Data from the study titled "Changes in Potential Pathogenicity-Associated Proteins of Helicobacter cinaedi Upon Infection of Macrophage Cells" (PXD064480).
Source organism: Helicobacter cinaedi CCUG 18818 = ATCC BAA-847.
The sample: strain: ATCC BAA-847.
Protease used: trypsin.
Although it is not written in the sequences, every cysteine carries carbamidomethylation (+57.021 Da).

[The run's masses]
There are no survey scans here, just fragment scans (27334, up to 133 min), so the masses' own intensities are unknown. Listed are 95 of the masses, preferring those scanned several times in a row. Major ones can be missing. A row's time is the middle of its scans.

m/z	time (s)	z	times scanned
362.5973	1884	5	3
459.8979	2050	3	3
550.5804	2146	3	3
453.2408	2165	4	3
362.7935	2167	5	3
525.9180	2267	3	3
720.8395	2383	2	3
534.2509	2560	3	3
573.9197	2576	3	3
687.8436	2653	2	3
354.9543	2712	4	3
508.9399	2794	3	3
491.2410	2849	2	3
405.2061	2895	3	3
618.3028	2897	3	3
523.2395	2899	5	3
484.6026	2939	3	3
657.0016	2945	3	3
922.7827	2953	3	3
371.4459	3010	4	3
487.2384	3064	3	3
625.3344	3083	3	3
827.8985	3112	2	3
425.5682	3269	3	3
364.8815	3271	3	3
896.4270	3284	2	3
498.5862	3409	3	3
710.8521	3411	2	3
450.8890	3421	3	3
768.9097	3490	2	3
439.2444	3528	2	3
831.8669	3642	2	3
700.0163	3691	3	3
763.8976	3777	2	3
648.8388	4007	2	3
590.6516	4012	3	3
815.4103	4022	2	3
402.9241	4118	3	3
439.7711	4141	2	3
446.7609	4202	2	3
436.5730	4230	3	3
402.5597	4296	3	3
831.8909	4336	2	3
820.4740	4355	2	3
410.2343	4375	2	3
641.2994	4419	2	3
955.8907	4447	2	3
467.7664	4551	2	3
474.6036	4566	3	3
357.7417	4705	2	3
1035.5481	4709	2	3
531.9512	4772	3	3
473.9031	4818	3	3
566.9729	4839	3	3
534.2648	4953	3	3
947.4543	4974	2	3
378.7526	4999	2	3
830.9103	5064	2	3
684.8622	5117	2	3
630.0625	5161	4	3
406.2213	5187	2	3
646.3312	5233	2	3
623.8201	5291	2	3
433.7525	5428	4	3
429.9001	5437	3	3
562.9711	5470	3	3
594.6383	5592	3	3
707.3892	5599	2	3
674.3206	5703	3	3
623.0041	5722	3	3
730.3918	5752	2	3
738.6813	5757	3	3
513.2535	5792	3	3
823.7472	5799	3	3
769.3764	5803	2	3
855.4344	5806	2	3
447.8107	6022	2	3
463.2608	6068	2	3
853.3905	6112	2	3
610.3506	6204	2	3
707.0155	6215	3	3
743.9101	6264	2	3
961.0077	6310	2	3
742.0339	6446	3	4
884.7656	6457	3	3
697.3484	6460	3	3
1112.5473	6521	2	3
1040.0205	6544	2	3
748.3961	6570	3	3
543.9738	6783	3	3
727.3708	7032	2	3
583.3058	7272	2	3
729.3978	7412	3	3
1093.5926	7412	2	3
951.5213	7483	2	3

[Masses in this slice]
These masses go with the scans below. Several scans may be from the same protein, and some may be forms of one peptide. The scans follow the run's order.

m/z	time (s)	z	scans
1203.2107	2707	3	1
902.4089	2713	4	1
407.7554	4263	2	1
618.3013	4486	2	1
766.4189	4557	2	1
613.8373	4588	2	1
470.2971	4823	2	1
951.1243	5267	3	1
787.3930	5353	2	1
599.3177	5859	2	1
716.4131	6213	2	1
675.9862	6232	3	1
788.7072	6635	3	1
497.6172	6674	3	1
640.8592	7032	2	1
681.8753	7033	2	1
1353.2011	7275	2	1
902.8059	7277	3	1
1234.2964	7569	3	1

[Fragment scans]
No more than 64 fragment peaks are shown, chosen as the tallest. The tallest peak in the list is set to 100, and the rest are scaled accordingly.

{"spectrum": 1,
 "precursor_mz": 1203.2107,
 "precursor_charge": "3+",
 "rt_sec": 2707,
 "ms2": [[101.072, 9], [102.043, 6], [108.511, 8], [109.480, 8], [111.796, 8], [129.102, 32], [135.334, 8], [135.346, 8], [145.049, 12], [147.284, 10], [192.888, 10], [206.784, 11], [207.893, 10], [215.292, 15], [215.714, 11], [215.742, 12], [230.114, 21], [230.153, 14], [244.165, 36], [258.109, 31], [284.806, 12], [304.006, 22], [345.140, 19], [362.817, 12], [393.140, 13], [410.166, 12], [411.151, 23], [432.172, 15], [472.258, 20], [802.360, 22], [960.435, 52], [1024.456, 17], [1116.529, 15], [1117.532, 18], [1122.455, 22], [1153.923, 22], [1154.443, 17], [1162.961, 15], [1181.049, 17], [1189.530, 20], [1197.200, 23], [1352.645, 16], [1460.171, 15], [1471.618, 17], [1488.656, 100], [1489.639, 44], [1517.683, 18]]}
Peptide: QESTQDSQNTQQALQDSTKPSDTQSATNDNNPK isolated at M+1, 0.60 or QESTQDSQN[+0.9840]TQQALQDSTKPSDTQSATNDNNPK, 0.10 or QESTQDSQNTQQ[+0.9840]ALQDSTKPSDTQSATNDNNPK, 0.10 or something unlisted, 0.20
A deamidated peptide is hard to tell from a heavier isotope of the unmodified one.
Assignments under the best match: {"101.072": "a1", "129.102": "y1-H2O", "230.114": "a2", "244.165": "y2", "258.109": "b2", "345.140": "b3", "432.172": "int. STQD", "472.258": "y4", "802.360": "y7", "960.435": "y9", "1024.456": "y19++", "1116.529": "y21++", "1189.530": "y11", "1197.200": "precursor-NH3+++", "1471.618": "y14-NH3", "1488.656": "y14"}

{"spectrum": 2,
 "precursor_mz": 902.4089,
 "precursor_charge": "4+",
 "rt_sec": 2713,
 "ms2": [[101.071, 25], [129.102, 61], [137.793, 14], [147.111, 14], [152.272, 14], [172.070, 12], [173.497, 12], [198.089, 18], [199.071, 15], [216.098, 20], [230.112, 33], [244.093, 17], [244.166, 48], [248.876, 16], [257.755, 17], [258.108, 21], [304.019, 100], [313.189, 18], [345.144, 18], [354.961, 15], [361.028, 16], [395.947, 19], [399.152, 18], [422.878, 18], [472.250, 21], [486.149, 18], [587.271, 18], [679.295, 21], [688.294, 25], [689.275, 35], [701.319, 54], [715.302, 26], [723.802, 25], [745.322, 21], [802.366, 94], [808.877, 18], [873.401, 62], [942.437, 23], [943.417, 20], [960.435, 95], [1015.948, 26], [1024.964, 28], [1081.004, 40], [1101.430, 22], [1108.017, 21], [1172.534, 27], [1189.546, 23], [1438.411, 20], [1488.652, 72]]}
Peptide: QESTQDSQNTQQALQDSTKPSDTQSATNDNNPK, 0.90
Assignments: {"101.071": "a1", "129.102": "y1-H2O", "147.111": "y1", "216.098": "int. SQ", "230.112": "a2", "244.093": "int. QD", "244.166": "y2", "258.108": "b2", "313.189": "int. QAL", "345.144": "b3", "472.250": "y4", "587.271": "y5", "689.275": "b6", "701.319": "y6", "802.366": "y7", "808.877": "y15++", "873.401": "y8", "942.437": "y9-H2O", "943.417": "y9-NH3", "960.435": "y9", "1015.948": "y19-NH3++", "1081.004": "y20++", "1101.430": "b10-H2O", "1108.017": "y21-NH3++", "1172.534": "y11-NH3", "1189.546": "y11", "1488.652": "y14"}

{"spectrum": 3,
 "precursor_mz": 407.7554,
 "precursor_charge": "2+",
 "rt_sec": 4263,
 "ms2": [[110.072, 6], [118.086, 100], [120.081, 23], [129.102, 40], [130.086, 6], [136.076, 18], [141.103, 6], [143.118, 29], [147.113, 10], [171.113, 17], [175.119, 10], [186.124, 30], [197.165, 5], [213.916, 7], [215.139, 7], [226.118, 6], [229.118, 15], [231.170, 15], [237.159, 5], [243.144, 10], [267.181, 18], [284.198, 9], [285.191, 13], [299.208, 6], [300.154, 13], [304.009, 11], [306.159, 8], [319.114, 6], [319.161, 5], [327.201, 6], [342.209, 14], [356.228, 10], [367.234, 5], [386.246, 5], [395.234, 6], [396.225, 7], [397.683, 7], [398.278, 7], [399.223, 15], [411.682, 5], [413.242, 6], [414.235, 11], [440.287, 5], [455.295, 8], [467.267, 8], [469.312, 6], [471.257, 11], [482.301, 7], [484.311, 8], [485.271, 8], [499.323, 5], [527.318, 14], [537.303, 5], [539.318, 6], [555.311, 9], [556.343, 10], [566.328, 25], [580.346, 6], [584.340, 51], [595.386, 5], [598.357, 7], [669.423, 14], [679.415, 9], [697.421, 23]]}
Peptide: GKVELGLV, 0.99
Assignments: {"118.086": "y1", "186.124": "b2", "231.170": "y2", "267.181": "b3-H2O", "284.198": "int. LGL", "285.191": "b3", "300.154": "int. ELG", "396.225": "b4-H2O", "399.223": "int. VELG", "413.242": "int. ELGL", "414.235": "b4", "499.323": "a5", "527.318": "b5", "556.343": "a6", "566.328": "b6-H2O", "584.340": "b6", "679.415": "b7-H2O", "697.421": "b7"}

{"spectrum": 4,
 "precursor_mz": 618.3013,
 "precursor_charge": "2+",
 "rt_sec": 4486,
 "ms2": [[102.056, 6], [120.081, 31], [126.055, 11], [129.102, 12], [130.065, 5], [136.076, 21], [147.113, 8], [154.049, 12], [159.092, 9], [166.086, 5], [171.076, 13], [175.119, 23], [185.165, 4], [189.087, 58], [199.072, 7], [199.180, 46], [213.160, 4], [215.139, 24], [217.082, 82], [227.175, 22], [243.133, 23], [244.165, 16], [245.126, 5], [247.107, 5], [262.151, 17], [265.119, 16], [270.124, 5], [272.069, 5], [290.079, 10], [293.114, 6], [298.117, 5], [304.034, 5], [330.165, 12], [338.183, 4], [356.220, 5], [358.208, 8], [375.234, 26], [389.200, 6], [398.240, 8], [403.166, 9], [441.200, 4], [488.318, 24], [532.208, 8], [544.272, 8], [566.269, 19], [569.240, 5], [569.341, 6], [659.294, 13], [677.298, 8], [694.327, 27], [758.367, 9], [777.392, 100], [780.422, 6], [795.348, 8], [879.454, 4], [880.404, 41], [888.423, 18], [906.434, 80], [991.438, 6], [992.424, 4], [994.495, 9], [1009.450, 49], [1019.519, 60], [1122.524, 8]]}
Peptide: SELECEILSR, 0.99
Assignments: {"102.056": "imm E", "175.119": "y1", "189.087": "a2", "199.072": "b2-H2O", "199.180": "int. IL-CO", "215.139": "int. EL-CO", "217.082": "b2", "227.175": "int. IL", "243.133": "int. EL", "245.126": "y2-NH3", "262.151": "y2", "272.069": "int. EC-H2O", "290.079": "int. EC", "330.165": "b3", "356.220": "int. EIL", "358.208": "y3-NH3", "375.234": "y3", "389.200": "y6++", "403.166": "int. LEC", "441.200": "b4-H2O", "488.318": "y4", "532.208": "int. ELEC", "566.269": "y9-NH3++", "777.392": "y6", "888.423": "y7-H2O", "906.434": "y7", "1019.519": "y8"}

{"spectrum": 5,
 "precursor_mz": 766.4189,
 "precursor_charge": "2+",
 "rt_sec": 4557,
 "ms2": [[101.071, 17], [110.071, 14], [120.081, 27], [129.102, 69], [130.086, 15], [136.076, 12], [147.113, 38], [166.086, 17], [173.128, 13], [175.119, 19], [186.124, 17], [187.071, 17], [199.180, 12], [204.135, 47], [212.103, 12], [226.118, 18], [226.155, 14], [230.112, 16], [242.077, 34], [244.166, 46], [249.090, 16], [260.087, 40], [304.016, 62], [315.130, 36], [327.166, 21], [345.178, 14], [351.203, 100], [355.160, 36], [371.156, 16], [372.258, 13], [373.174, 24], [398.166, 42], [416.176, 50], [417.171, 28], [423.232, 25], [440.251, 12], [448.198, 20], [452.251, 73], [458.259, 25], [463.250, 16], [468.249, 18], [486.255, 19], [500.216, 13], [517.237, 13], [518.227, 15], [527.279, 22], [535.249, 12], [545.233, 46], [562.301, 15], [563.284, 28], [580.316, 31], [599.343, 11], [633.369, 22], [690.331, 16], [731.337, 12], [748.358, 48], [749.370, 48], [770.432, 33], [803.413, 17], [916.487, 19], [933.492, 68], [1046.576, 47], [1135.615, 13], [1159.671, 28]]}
Peptide: N[+0.9840]GSILIYHFNKPK, 0.98
Assignments: {"110.071": "imm H", "120.081": "imm F", "129.102": "y1-H2O", "130.086": "y1-NH3", "136.076": "imm Y", "147.113": "y1", "226.155": "y2-H2O", "242.077": "b3-H2O", "244.166": "y2", "260.087": "b3", "345.178": "a4", "355.160": "b4-H2O", "372.258": "y3", "373.174": "b4", "448.198": "int. YHF", "458.259": "a5", "468.249": "b5-H2O", "486.255": "b5", "599.343": "b6", "633.369": "y5", "770.432": "y6", "933.492": "y7", "1046.576": "y8", "1159.671": "y9"}

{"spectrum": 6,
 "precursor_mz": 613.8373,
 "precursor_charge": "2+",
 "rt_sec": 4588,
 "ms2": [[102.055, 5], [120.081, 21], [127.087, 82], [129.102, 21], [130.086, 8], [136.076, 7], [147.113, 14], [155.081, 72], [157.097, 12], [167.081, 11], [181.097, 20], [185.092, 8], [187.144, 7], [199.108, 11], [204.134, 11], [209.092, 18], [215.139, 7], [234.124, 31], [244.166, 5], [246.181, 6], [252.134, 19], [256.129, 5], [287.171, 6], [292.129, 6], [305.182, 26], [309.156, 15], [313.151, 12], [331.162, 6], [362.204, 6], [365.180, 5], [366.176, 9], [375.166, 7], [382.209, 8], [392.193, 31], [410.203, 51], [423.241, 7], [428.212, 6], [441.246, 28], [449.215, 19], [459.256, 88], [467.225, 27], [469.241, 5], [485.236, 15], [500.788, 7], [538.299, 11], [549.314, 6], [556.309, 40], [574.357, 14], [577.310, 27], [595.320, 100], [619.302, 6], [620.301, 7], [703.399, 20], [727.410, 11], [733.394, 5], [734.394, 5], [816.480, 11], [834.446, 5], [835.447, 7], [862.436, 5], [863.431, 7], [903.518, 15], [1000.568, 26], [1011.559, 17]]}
Peptide: EPPSLESLQVK, 0.90
Assignments: {"102.055": "a1", "129.102": "y1-H2O", "130.086": "y1-NH3", "147.113": "y1", "199.108": "a2", "209.092": "b2-H2O", "246.181": "y2", "500.788": "y9++", "549.314": "y10++", "574.357": "y5", "703.399": "y6", "816.480": "y7", "903.518": "y8", "1000.568": "y9"}

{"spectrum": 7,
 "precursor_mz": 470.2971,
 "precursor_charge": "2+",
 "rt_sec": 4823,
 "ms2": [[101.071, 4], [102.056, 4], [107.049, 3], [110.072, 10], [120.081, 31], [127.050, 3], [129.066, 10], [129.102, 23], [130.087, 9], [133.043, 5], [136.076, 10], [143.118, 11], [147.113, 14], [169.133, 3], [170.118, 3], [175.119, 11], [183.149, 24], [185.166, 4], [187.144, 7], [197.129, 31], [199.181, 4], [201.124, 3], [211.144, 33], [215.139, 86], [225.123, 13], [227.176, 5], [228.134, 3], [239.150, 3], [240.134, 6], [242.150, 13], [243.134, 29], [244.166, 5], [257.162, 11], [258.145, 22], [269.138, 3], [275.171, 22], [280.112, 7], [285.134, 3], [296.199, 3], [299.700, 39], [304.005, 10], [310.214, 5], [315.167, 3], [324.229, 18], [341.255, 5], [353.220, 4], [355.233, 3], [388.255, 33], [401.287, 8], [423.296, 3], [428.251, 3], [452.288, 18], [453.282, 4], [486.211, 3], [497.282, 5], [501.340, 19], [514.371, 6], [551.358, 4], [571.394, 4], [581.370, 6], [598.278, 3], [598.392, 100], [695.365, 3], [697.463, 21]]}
Peptide: EIVPLLQK, 0.99
Assignments: {"101.071": "imm Q", "102.056": "a1", "129.102": "y1-H2O", "130.087": "y1-NH3", "147.113": "y1", "169.133": "int. VP-CO", "183.149": "int. PL-CO", "197.129": "int. VP", "199.181": "int. LL-CO", "211.144": "int. PL", "215.139": "a2", "225.123": "b2-H2O", "227.176": "int. LL", "242.150": "int. LQ", "243.134": "b2", "257.162": "y2-H2O", "258.145": "y2-NH3", "275.171": "y2", "299.700": "y5++", "310.214": "int. IVP", "324.229": "int. PLL", "355.233": "int. LLQ", "388.255": "y3", "423.296": "int. IVPL", "452.288": "int. PLLQ", "501.340": "y4", "581.370": "y5-NH3", "598.392": "y5", "697.463": "y6"}

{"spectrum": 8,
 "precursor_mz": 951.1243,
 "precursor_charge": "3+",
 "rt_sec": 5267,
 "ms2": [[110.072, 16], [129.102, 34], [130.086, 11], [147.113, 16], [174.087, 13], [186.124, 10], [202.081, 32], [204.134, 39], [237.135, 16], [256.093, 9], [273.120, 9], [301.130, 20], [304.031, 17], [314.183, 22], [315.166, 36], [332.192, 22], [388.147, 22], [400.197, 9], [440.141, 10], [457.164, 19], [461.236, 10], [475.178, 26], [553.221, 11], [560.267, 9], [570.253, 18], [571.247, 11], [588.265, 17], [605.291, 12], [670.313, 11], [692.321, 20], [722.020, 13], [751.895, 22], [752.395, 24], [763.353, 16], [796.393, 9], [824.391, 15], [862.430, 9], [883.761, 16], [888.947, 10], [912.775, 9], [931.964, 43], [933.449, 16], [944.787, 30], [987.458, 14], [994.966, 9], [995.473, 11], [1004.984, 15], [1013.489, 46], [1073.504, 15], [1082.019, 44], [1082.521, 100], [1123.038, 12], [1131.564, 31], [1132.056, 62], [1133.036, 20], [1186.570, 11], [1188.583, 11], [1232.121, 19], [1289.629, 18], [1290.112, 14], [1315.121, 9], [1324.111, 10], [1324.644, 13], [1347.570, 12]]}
Peptide: unknown

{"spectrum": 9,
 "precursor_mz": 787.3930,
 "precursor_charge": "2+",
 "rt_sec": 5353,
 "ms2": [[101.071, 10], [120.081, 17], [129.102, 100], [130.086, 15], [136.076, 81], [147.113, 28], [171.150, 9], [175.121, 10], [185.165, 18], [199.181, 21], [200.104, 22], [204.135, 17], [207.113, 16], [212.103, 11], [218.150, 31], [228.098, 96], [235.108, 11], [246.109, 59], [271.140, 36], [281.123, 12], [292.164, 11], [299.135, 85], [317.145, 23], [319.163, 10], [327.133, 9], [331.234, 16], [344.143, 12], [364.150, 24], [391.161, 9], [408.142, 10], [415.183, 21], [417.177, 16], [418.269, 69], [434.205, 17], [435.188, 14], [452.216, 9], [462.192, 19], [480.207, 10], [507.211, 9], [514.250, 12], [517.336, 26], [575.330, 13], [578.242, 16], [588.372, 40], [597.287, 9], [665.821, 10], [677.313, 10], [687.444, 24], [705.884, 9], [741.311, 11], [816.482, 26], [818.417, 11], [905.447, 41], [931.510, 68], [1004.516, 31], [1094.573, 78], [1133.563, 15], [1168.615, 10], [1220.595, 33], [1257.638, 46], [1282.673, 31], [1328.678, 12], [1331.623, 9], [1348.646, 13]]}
Peptide: SGTAYYDEVAVSIAK, 0.99
Assignments: {"129.102": "y1-H2O", "130.086": "y1-NH3", "136.076": "imm Y", "147.113": "y1", "207.113": "int. AY-CO", "218.150": "y2", "228.098": "b3-H2O", "235.108": "int. AY", "246.109": "b3", "299.135": "b4-H2O", "317.145": "b4", "327.133": "int. YY", "331.234": "y3", "344.143": "int. DEV", "408.142": "int. YDE", "415.183": "int. DEVA", "418.269": "y4", "452.216": "a5", "480.207": "b5", "507.211": "int. YDEV", "517.336": "y5", "588.372": "y6", "687.444": "y7", "816.482": "y8", "931.510": "y9", "1094.573": "y10", "1257.638": "y11", "1328.678": "y12"}

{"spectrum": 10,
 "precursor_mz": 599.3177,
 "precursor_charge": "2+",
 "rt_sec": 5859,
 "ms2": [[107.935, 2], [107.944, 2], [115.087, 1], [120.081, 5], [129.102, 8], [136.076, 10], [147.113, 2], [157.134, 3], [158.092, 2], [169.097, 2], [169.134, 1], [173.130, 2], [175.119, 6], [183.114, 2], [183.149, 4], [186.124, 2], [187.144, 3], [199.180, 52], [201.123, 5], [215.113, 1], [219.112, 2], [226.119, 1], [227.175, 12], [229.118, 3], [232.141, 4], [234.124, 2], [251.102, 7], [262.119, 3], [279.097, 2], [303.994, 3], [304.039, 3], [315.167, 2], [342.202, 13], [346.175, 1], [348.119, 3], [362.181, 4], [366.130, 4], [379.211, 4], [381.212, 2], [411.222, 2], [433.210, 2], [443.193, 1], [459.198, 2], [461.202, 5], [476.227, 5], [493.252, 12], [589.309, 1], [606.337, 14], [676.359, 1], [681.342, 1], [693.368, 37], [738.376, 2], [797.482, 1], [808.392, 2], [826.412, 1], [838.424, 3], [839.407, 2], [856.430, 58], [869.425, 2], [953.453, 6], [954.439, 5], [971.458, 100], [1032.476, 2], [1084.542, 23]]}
Peptide: ILDYSINFGR, 0.99
Assignments: {"120.081": "imm F", "136.076": "imm Y", "158.092": "y1-NH3", "173.130": "int. SI-CO", "175.119": "y1", "183.114": "int. SI-H2O", "199.180": "a2", "201.123": "int. SI", "215.113": "y2-NH3", "227.175": "b2", "229.118": "int. LD", "232.141": "y2", "234.124": "int. NF-CO", "251.102": "int. YS", "262.119": "int. NF", "279.097": "int. DY", "315.167": "int. SIN", "342.202": "b3", "348.119": "int. DYS-H2O", "362.181": "y3-NH3", "366.130": "int. DYS", "379.211": "y3", "476.227": "y4-NH3", "493.252": "y4", "589.309": "y5-NH3", "606.337": "y5", "693.368": "y6", "838.424": "y7-H2O", "839.407": "y7-NH3", "856.430": "y7", "953.453": "y8-H2O", "954.439": "y8-NH3", "971.458": "y8", "1084.542": "y9"}

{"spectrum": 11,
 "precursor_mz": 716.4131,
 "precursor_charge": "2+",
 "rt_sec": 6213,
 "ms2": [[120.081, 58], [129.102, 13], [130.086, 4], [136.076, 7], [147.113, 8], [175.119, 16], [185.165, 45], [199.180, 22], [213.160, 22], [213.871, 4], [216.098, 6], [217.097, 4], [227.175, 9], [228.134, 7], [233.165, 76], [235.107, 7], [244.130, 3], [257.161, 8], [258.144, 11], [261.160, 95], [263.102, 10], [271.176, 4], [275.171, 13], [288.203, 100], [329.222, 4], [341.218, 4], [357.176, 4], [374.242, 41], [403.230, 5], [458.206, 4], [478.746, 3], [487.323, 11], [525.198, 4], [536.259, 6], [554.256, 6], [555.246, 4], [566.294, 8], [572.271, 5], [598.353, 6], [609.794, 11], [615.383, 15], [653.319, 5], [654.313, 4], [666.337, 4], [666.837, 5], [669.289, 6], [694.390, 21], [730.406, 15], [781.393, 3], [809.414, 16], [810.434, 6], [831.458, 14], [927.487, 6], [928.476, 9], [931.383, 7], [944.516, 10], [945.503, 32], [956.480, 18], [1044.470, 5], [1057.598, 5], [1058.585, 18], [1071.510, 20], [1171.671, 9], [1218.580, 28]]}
Peptide: no confident match
Part of the spectrum fits: VLFDFDKYDIR/2 at m/z 715.87, with y1 175.119, b2 213.160, y2 288.203, y3 403.230, y4 566.294, y5 694.390, y6 809.414, y7 956.480, y8 1071.510, y9 1218.580

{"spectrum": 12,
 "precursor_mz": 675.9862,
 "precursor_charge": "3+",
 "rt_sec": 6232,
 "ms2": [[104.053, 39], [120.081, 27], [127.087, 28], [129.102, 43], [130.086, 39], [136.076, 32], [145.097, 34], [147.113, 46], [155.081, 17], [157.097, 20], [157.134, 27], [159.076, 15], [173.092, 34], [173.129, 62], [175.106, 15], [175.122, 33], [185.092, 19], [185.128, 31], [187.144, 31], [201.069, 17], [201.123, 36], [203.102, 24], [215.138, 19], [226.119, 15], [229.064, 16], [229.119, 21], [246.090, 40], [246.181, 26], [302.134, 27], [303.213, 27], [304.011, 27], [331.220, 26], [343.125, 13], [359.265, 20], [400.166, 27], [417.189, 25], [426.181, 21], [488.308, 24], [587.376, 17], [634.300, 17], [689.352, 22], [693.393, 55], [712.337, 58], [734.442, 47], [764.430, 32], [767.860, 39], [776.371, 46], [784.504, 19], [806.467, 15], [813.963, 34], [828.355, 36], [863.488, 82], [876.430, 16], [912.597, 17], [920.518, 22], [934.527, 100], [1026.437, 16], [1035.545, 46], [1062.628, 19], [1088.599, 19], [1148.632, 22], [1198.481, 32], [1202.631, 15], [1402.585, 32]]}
Peptide: GTDSIQGVYNEIMGNDRR isolated at M+1, 0.90
Assignments: {"104.053": "imm M", "136.076": "imm Y", "159.076": "b2", "175.122": "y1", "331.220": "y2", "343.125": "b4-H2O", "634.300": "y10++", "712.337": "y12++", "767.860": "y13-NH3++", "776.371": "y13++", "876.430": "y15++"}

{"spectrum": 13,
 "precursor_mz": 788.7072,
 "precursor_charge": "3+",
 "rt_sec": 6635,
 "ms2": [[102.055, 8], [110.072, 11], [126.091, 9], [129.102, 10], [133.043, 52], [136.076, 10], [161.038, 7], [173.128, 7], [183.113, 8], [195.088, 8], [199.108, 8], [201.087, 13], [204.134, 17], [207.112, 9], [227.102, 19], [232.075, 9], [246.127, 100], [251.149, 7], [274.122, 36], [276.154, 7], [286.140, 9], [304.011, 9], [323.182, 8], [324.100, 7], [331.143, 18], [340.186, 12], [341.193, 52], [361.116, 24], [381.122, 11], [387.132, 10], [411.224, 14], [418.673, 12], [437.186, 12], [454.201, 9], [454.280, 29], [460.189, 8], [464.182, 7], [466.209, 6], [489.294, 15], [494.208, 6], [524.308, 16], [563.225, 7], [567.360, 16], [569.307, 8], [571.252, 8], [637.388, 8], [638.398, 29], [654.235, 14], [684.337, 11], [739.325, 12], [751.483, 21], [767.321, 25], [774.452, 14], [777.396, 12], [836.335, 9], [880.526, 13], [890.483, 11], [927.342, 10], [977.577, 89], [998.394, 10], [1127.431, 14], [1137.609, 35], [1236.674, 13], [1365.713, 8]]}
Peptide: CIYCGLCAEVCPELAIIHGK isolated at M+1, 0.99
Assignments: {"102.055": "imm E", "110.072": "imm H", "129.102": "y1-H2O", "133.043": "a1", "136.076": "imm Y", "195.088": "int. HG", "199.108": "int. PE-CO", "201.087": "int. AE", "204.134": "y2", "227.102": "int. PE", "232.075": "int. CA", "246.127": "a2", "251.149": "int. IH", "274.122": "b2", "323.182": "y3-H2O", "324.100": "int. YC", "331.143": "int. CGL", "340.186": "int. PEL", "341.193": "y3", "361.116": "int. CAE", "381.122": "int. YCG", "387.132": "int. CPE", "411.224": "int. PELA", "437.186": "b3", "454.280": "y4", "460.189": "int. CAEV", "489.294": "y9++", "494.208": "int. IYCG", "524.308": "int. PELAI", "567.360": "y5", "569.307": "y10++", "637.388": "int. PELAII", "638.398": "y6", "654.235": "b5", "739.325": "a6", "751.483": "y7", "767.321": "b6", "880.526": "y8", "977.577": "y9", "998.394": "b8", "1127.431": "b9", "1137.609": "y10", "1236.674": "y11", "1365.713": "y12"}

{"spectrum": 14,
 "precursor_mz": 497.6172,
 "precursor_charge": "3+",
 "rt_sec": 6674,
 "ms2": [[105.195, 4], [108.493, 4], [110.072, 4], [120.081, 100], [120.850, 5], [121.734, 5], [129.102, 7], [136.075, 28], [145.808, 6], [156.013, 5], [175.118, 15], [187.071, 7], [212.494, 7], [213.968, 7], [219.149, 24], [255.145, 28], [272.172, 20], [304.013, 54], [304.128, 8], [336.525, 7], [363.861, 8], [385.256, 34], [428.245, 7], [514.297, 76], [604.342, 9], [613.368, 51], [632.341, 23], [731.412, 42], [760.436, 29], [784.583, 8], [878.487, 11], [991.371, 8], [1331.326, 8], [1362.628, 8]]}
Peptide: KIADFGVFVELPR, 0.99
Assignments: {"120.081": "imm F", "175.118": "y1", "187.071": "int. AD", "255.145": "y2-NH3", "272.172": "y2", "385.256": "y3", "428.245": "b4", "514.297": "y4", "604.342": "a6", "613.368": "y5", "632.341": "b6", "731.412": "b7", "760.436": "y6", "878.487": "b8"}

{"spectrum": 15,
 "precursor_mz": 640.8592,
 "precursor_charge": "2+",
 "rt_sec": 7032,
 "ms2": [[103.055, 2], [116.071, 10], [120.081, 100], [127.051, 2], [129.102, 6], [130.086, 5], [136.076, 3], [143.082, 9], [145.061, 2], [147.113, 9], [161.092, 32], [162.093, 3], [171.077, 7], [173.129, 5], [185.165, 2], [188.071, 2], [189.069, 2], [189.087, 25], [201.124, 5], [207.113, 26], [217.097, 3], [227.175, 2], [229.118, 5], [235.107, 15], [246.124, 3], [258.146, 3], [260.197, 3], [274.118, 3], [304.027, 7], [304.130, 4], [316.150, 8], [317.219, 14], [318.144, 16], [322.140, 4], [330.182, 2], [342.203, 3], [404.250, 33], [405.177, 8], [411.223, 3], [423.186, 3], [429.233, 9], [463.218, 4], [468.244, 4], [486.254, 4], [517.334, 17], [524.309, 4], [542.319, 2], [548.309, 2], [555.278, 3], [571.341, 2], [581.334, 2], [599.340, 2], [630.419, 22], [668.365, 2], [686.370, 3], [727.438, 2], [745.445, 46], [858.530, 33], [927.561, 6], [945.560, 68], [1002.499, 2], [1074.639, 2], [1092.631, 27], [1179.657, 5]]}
Peptide: TSFSLDLLSGLK, 0.99
Assignments: {"120.081": "imm F", "127.051": "int. SG-H2O", "129.102": "y1-H2O", "130.086": "y1-NH3", "145.061": "int. SG", "147.113": "y1", "161.092": "a2", "162.093": "a2 13C", "171.077": "b2-H2O", "173.129": "int. SL-CO", "189.087": "b2", "201.124": "int. SL", "207.113": "int. SF-CO", "217.097": "int. SF-H2O", "227.175": "int. LL", "229.118": "int. LD", "235.107": "int. SF", "258.146": "int. LSG", "260.197": "y2", "304.130": "int. SFS-H2O", "316.150": "int. SLD", "317.219": "y3", "318.144": "b3-H2O", "322.140": "int. SFS", "342.203": "int. LDL", "404.250": "y4", "405.177": "b4-H2O", "423.186": "b4", "429.233": "int. SLDL", "463.218": "int. FSLD", "517.334": "y5", "581.334": "y11-H2O++", "630.419": "y6", "727.438": "y7-H2O", "745.445": "y7", "858.530": "y8", "945.560": "y9", "1092.631": "y10", "1179.657": "y11"}

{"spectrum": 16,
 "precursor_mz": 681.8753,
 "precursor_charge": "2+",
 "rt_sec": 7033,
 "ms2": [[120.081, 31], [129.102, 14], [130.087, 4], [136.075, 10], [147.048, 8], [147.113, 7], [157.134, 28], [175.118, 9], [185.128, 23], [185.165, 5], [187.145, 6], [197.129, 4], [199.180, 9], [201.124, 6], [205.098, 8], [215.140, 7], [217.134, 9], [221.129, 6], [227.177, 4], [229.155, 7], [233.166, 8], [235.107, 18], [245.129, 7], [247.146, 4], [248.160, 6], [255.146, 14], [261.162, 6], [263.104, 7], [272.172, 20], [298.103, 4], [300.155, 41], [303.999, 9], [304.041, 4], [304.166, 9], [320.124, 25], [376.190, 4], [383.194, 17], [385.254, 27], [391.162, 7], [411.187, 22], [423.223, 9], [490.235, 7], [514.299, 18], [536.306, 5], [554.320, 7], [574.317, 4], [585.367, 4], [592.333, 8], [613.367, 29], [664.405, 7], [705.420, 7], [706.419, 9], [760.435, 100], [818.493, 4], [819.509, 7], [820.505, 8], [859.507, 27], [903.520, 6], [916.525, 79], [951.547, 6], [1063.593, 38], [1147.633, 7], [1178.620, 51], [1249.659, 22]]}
Relative to scan 14, the neutral mass is about 128.09 Da lighter. The peaks in common include that scan's y1, y2, y3, y4, y5 and y6. Moved by the same mass: scan 14's b4 to 300.155 (b3 here).
Peptide: IADFGVFVELPR, 0.99
Assignments: {"120.081": "imm F", "157.134": "a2", "175.118": "y1", "185.128": "b2", "205.098": "int. FG", "235.107": "int. DF-CO", "247.146": "int. VF", "255.146": "y2-NH3", "263.104": "int. DF", "272.172": "y2", "300.155": "b3", "304.166": "int. FGV", "320.124": "int. DFG", "376.190": "int. FVE", "385.254": "y3", "391.162": "int. ADFG", "514.299": "y4", "613.367": "y5", "760.435": "y6", "859.507": "y7", "916.525": "y8", "1063.593": "y9", "1178.620": "y10", "1249.659": "y11"}

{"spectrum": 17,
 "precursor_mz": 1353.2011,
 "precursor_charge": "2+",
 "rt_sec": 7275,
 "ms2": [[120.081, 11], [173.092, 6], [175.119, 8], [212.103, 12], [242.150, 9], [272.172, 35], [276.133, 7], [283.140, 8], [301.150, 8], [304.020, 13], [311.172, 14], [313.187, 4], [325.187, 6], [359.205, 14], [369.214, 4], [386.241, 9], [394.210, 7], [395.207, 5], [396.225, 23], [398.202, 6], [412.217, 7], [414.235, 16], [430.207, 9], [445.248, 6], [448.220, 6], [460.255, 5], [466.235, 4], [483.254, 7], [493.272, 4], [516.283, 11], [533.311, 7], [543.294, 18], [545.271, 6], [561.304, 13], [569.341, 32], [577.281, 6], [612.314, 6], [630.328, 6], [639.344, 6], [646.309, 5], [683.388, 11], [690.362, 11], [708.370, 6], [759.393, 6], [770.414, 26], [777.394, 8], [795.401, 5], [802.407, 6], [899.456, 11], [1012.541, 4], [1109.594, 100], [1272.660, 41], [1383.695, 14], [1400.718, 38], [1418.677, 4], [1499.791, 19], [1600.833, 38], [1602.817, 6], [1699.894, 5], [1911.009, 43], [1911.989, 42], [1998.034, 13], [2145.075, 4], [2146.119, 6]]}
Peptide: TALGAFFSPNVTVQYPLESNPLSPR, 0.99
Assignments: {"120.081": "imm F", "173.092": "b2", "175.119": "y1", "212.103": "int. PN", "242.150": "int. ALG", "272.172": "y2", "276.133": "int. GAF", "311.172": "int. PNV", "313.187": "int. ALGA", "325.187": "b4-H2O", "359.205": "y3", "386.241": "a5", "396.225": "b5-H2O", "398.202": "int. SPNV", "412.217": "int. PNVT", "414.235": "b5", "533.311": "a6", "543.294": "b6-H2O", "561.304": "b6", "569.341": "y5", "639.344": "int. PNVTVQ", "683.388": "y6", "690.362": "b7-H2O", "708.370": "b7", "770.414": "y7", "777.394": "b8-H2O", "795.401": "b8", "899.456": "y8", "1012.541": "y9", "1109.594": "y10", "1272.660": "y11", "1383.695": "y12-NH3", "1400.718": "y12", "1499.791": "y13", "1600.833": "y14", "1699.894": "y15", "1911.009": "y17", "1998.034": "y18", "2145.075": "y19"}

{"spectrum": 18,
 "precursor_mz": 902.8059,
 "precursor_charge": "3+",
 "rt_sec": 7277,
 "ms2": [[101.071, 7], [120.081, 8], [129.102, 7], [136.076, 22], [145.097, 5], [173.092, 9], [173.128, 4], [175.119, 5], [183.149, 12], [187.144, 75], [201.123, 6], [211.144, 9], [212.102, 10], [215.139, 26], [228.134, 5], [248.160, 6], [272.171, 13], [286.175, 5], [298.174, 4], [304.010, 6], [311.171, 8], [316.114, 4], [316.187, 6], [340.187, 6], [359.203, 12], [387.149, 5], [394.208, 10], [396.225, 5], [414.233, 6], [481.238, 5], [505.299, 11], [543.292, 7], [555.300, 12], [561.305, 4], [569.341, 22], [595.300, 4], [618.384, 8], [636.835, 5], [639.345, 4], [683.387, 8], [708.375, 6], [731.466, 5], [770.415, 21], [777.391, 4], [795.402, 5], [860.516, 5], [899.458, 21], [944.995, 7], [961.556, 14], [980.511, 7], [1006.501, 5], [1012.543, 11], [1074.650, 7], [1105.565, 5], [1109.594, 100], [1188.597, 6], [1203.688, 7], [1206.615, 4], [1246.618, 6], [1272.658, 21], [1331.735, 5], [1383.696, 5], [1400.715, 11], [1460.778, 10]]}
Peptide: TALGAFFSPNVTVQYPLESNPLSPR isolated at M+1, 0.99
Assignments: {"101.071": "imm Q", "120.081": "imm F", "136.076": "imm Y", "145.097": "a2", "173.092": "b2", "173.128": "int. VT-CO", "175.119": "y1", "183.149": "int. PL-CO", "201.123": "int. VT", "211.144": "int. PL", "212.102": "int. PN", "228.134": "y4-NH3++", "272.171": "y2", "286.175": "b3", "298.174": "int. PLS", "311.171": "int. PNV", "340.187": "int. PLE", "359.203": "y3", "396.225": "b5-H2O", "414.233": "b5", "543.292": "b6-H2O", "555.300": "y10++", "561.305": "b6", "569.341": "y5", "636.835": "y11++", "639.345": "int. PNVTVQ", "683.387": "y6", "708.375": "b7", "770.415": "y7", "777.391": "b8-H2O", "795.402": "b8", "899.458": "y8", "1006.501": "b10", "1012.543": "y9", "1105.565": "b11", "1109.594": "y10", "1188.597": "b12-H2O", "1206.615": "b12", "1272.658": "y11", "1383.696": "y12-NH3", "1400.715": "y12"}

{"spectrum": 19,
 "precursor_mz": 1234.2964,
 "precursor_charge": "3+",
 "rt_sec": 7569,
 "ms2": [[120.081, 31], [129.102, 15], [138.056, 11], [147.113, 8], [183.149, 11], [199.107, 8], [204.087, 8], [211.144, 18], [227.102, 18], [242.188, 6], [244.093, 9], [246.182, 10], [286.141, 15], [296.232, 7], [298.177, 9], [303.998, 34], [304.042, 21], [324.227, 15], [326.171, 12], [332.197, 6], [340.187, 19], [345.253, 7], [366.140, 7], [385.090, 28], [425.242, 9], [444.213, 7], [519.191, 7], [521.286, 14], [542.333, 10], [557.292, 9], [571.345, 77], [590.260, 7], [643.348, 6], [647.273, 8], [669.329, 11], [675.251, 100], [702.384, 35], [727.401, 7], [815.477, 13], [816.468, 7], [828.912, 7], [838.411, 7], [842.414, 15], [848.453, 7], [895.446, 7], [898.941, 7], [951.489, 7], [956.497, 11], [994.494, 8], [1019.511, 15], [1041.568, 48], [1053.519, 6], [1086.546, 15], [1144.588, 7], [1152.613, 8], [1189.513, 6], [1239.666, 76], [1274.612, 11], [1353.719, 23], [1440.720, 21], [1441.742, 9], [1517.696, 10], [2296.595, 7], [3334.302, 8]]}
Peptide: unknown

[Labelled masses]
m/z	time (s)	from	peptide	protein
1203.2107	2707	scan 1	QESTQDSQNTQQALQDSTKPSDTQSATNDNNPK isolated at M+1 (uncertain)	nuoI, if the peptide is right
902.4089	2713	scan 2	QESTQDSQNTQQALQDSTKPSDTQSATNDNNPK	nuoI
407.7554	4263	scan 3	GKVELGLV	pnp
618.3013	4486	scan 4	SELECEILSR	pnp
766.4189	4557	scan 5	N[+0.9840]GSILIYHFNKPK	Polysaccharide deacetylase (A0AAI8MM25)
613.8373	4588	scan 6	EPPSLESLQVK	Polysaccharide deacetylase (A0AAI8MM25)
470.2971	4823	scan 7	EIVPLLQK	Polysaccharide deacetylase (A0AAI8MM25)
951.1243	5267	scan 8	unassigned	-
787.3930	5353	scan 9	SGTAYYDEVAVSIAK	Polysaccharide deacetylase (A0AAI8MM25)
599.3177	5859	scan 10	ILDYSINFGR	nuoI
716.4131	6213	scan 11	unassigned	-
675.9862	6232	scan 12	GTDSIQGVYNEIMGNDRR isolated at M+1	Polysaccharide deacetylase (A0AAI8MM25)
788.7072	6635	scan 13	CIYCGLCAEVCPELAIIHGK isolated at M+1	nuoI
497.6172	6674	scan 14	KIADFGVFVELPR	pnp
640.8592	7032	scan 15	TSFSLDLLSGLK	nuoI
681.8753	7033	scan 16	IADFGVFVELPR	pnp
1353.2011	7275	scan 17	TALGAFFSPNVTVQYPLESNPLSPR	nuoI
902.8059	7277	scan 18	TALGAFFSPNVTVQYPLESNPLSPR isolated at M+1	nuoI
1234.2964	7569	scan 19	unassigned	-

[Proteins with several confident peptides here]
- Scans 2, 10, 13, 15, 17 and 18: 5 peptides of NADH-quinone oxidoreductase subunit I (nuoI, A0AAI8MM93). These scans cover residues 29-65, 112-141 and 197-229 of its 234 residues. Scan 1 may belong here too.
- Scans 3, 4, 14 and 16: 4 peptides of Polyribonucleotide nucleotidyltransferase (pnp, A0AAI8MHJ3). These scans cover residues 646-658, 685-694 and 697-704 of its 704 residues.
- Scans 5, 6, 7, 9 and 12: 5 peptides of Polysaccharide deacetylase (HCBAA847_0494, A0AAI8MM25). These scans cover residues 39-49, 152-169, 183-197, 230-242 and 251-258 of its 267 residues.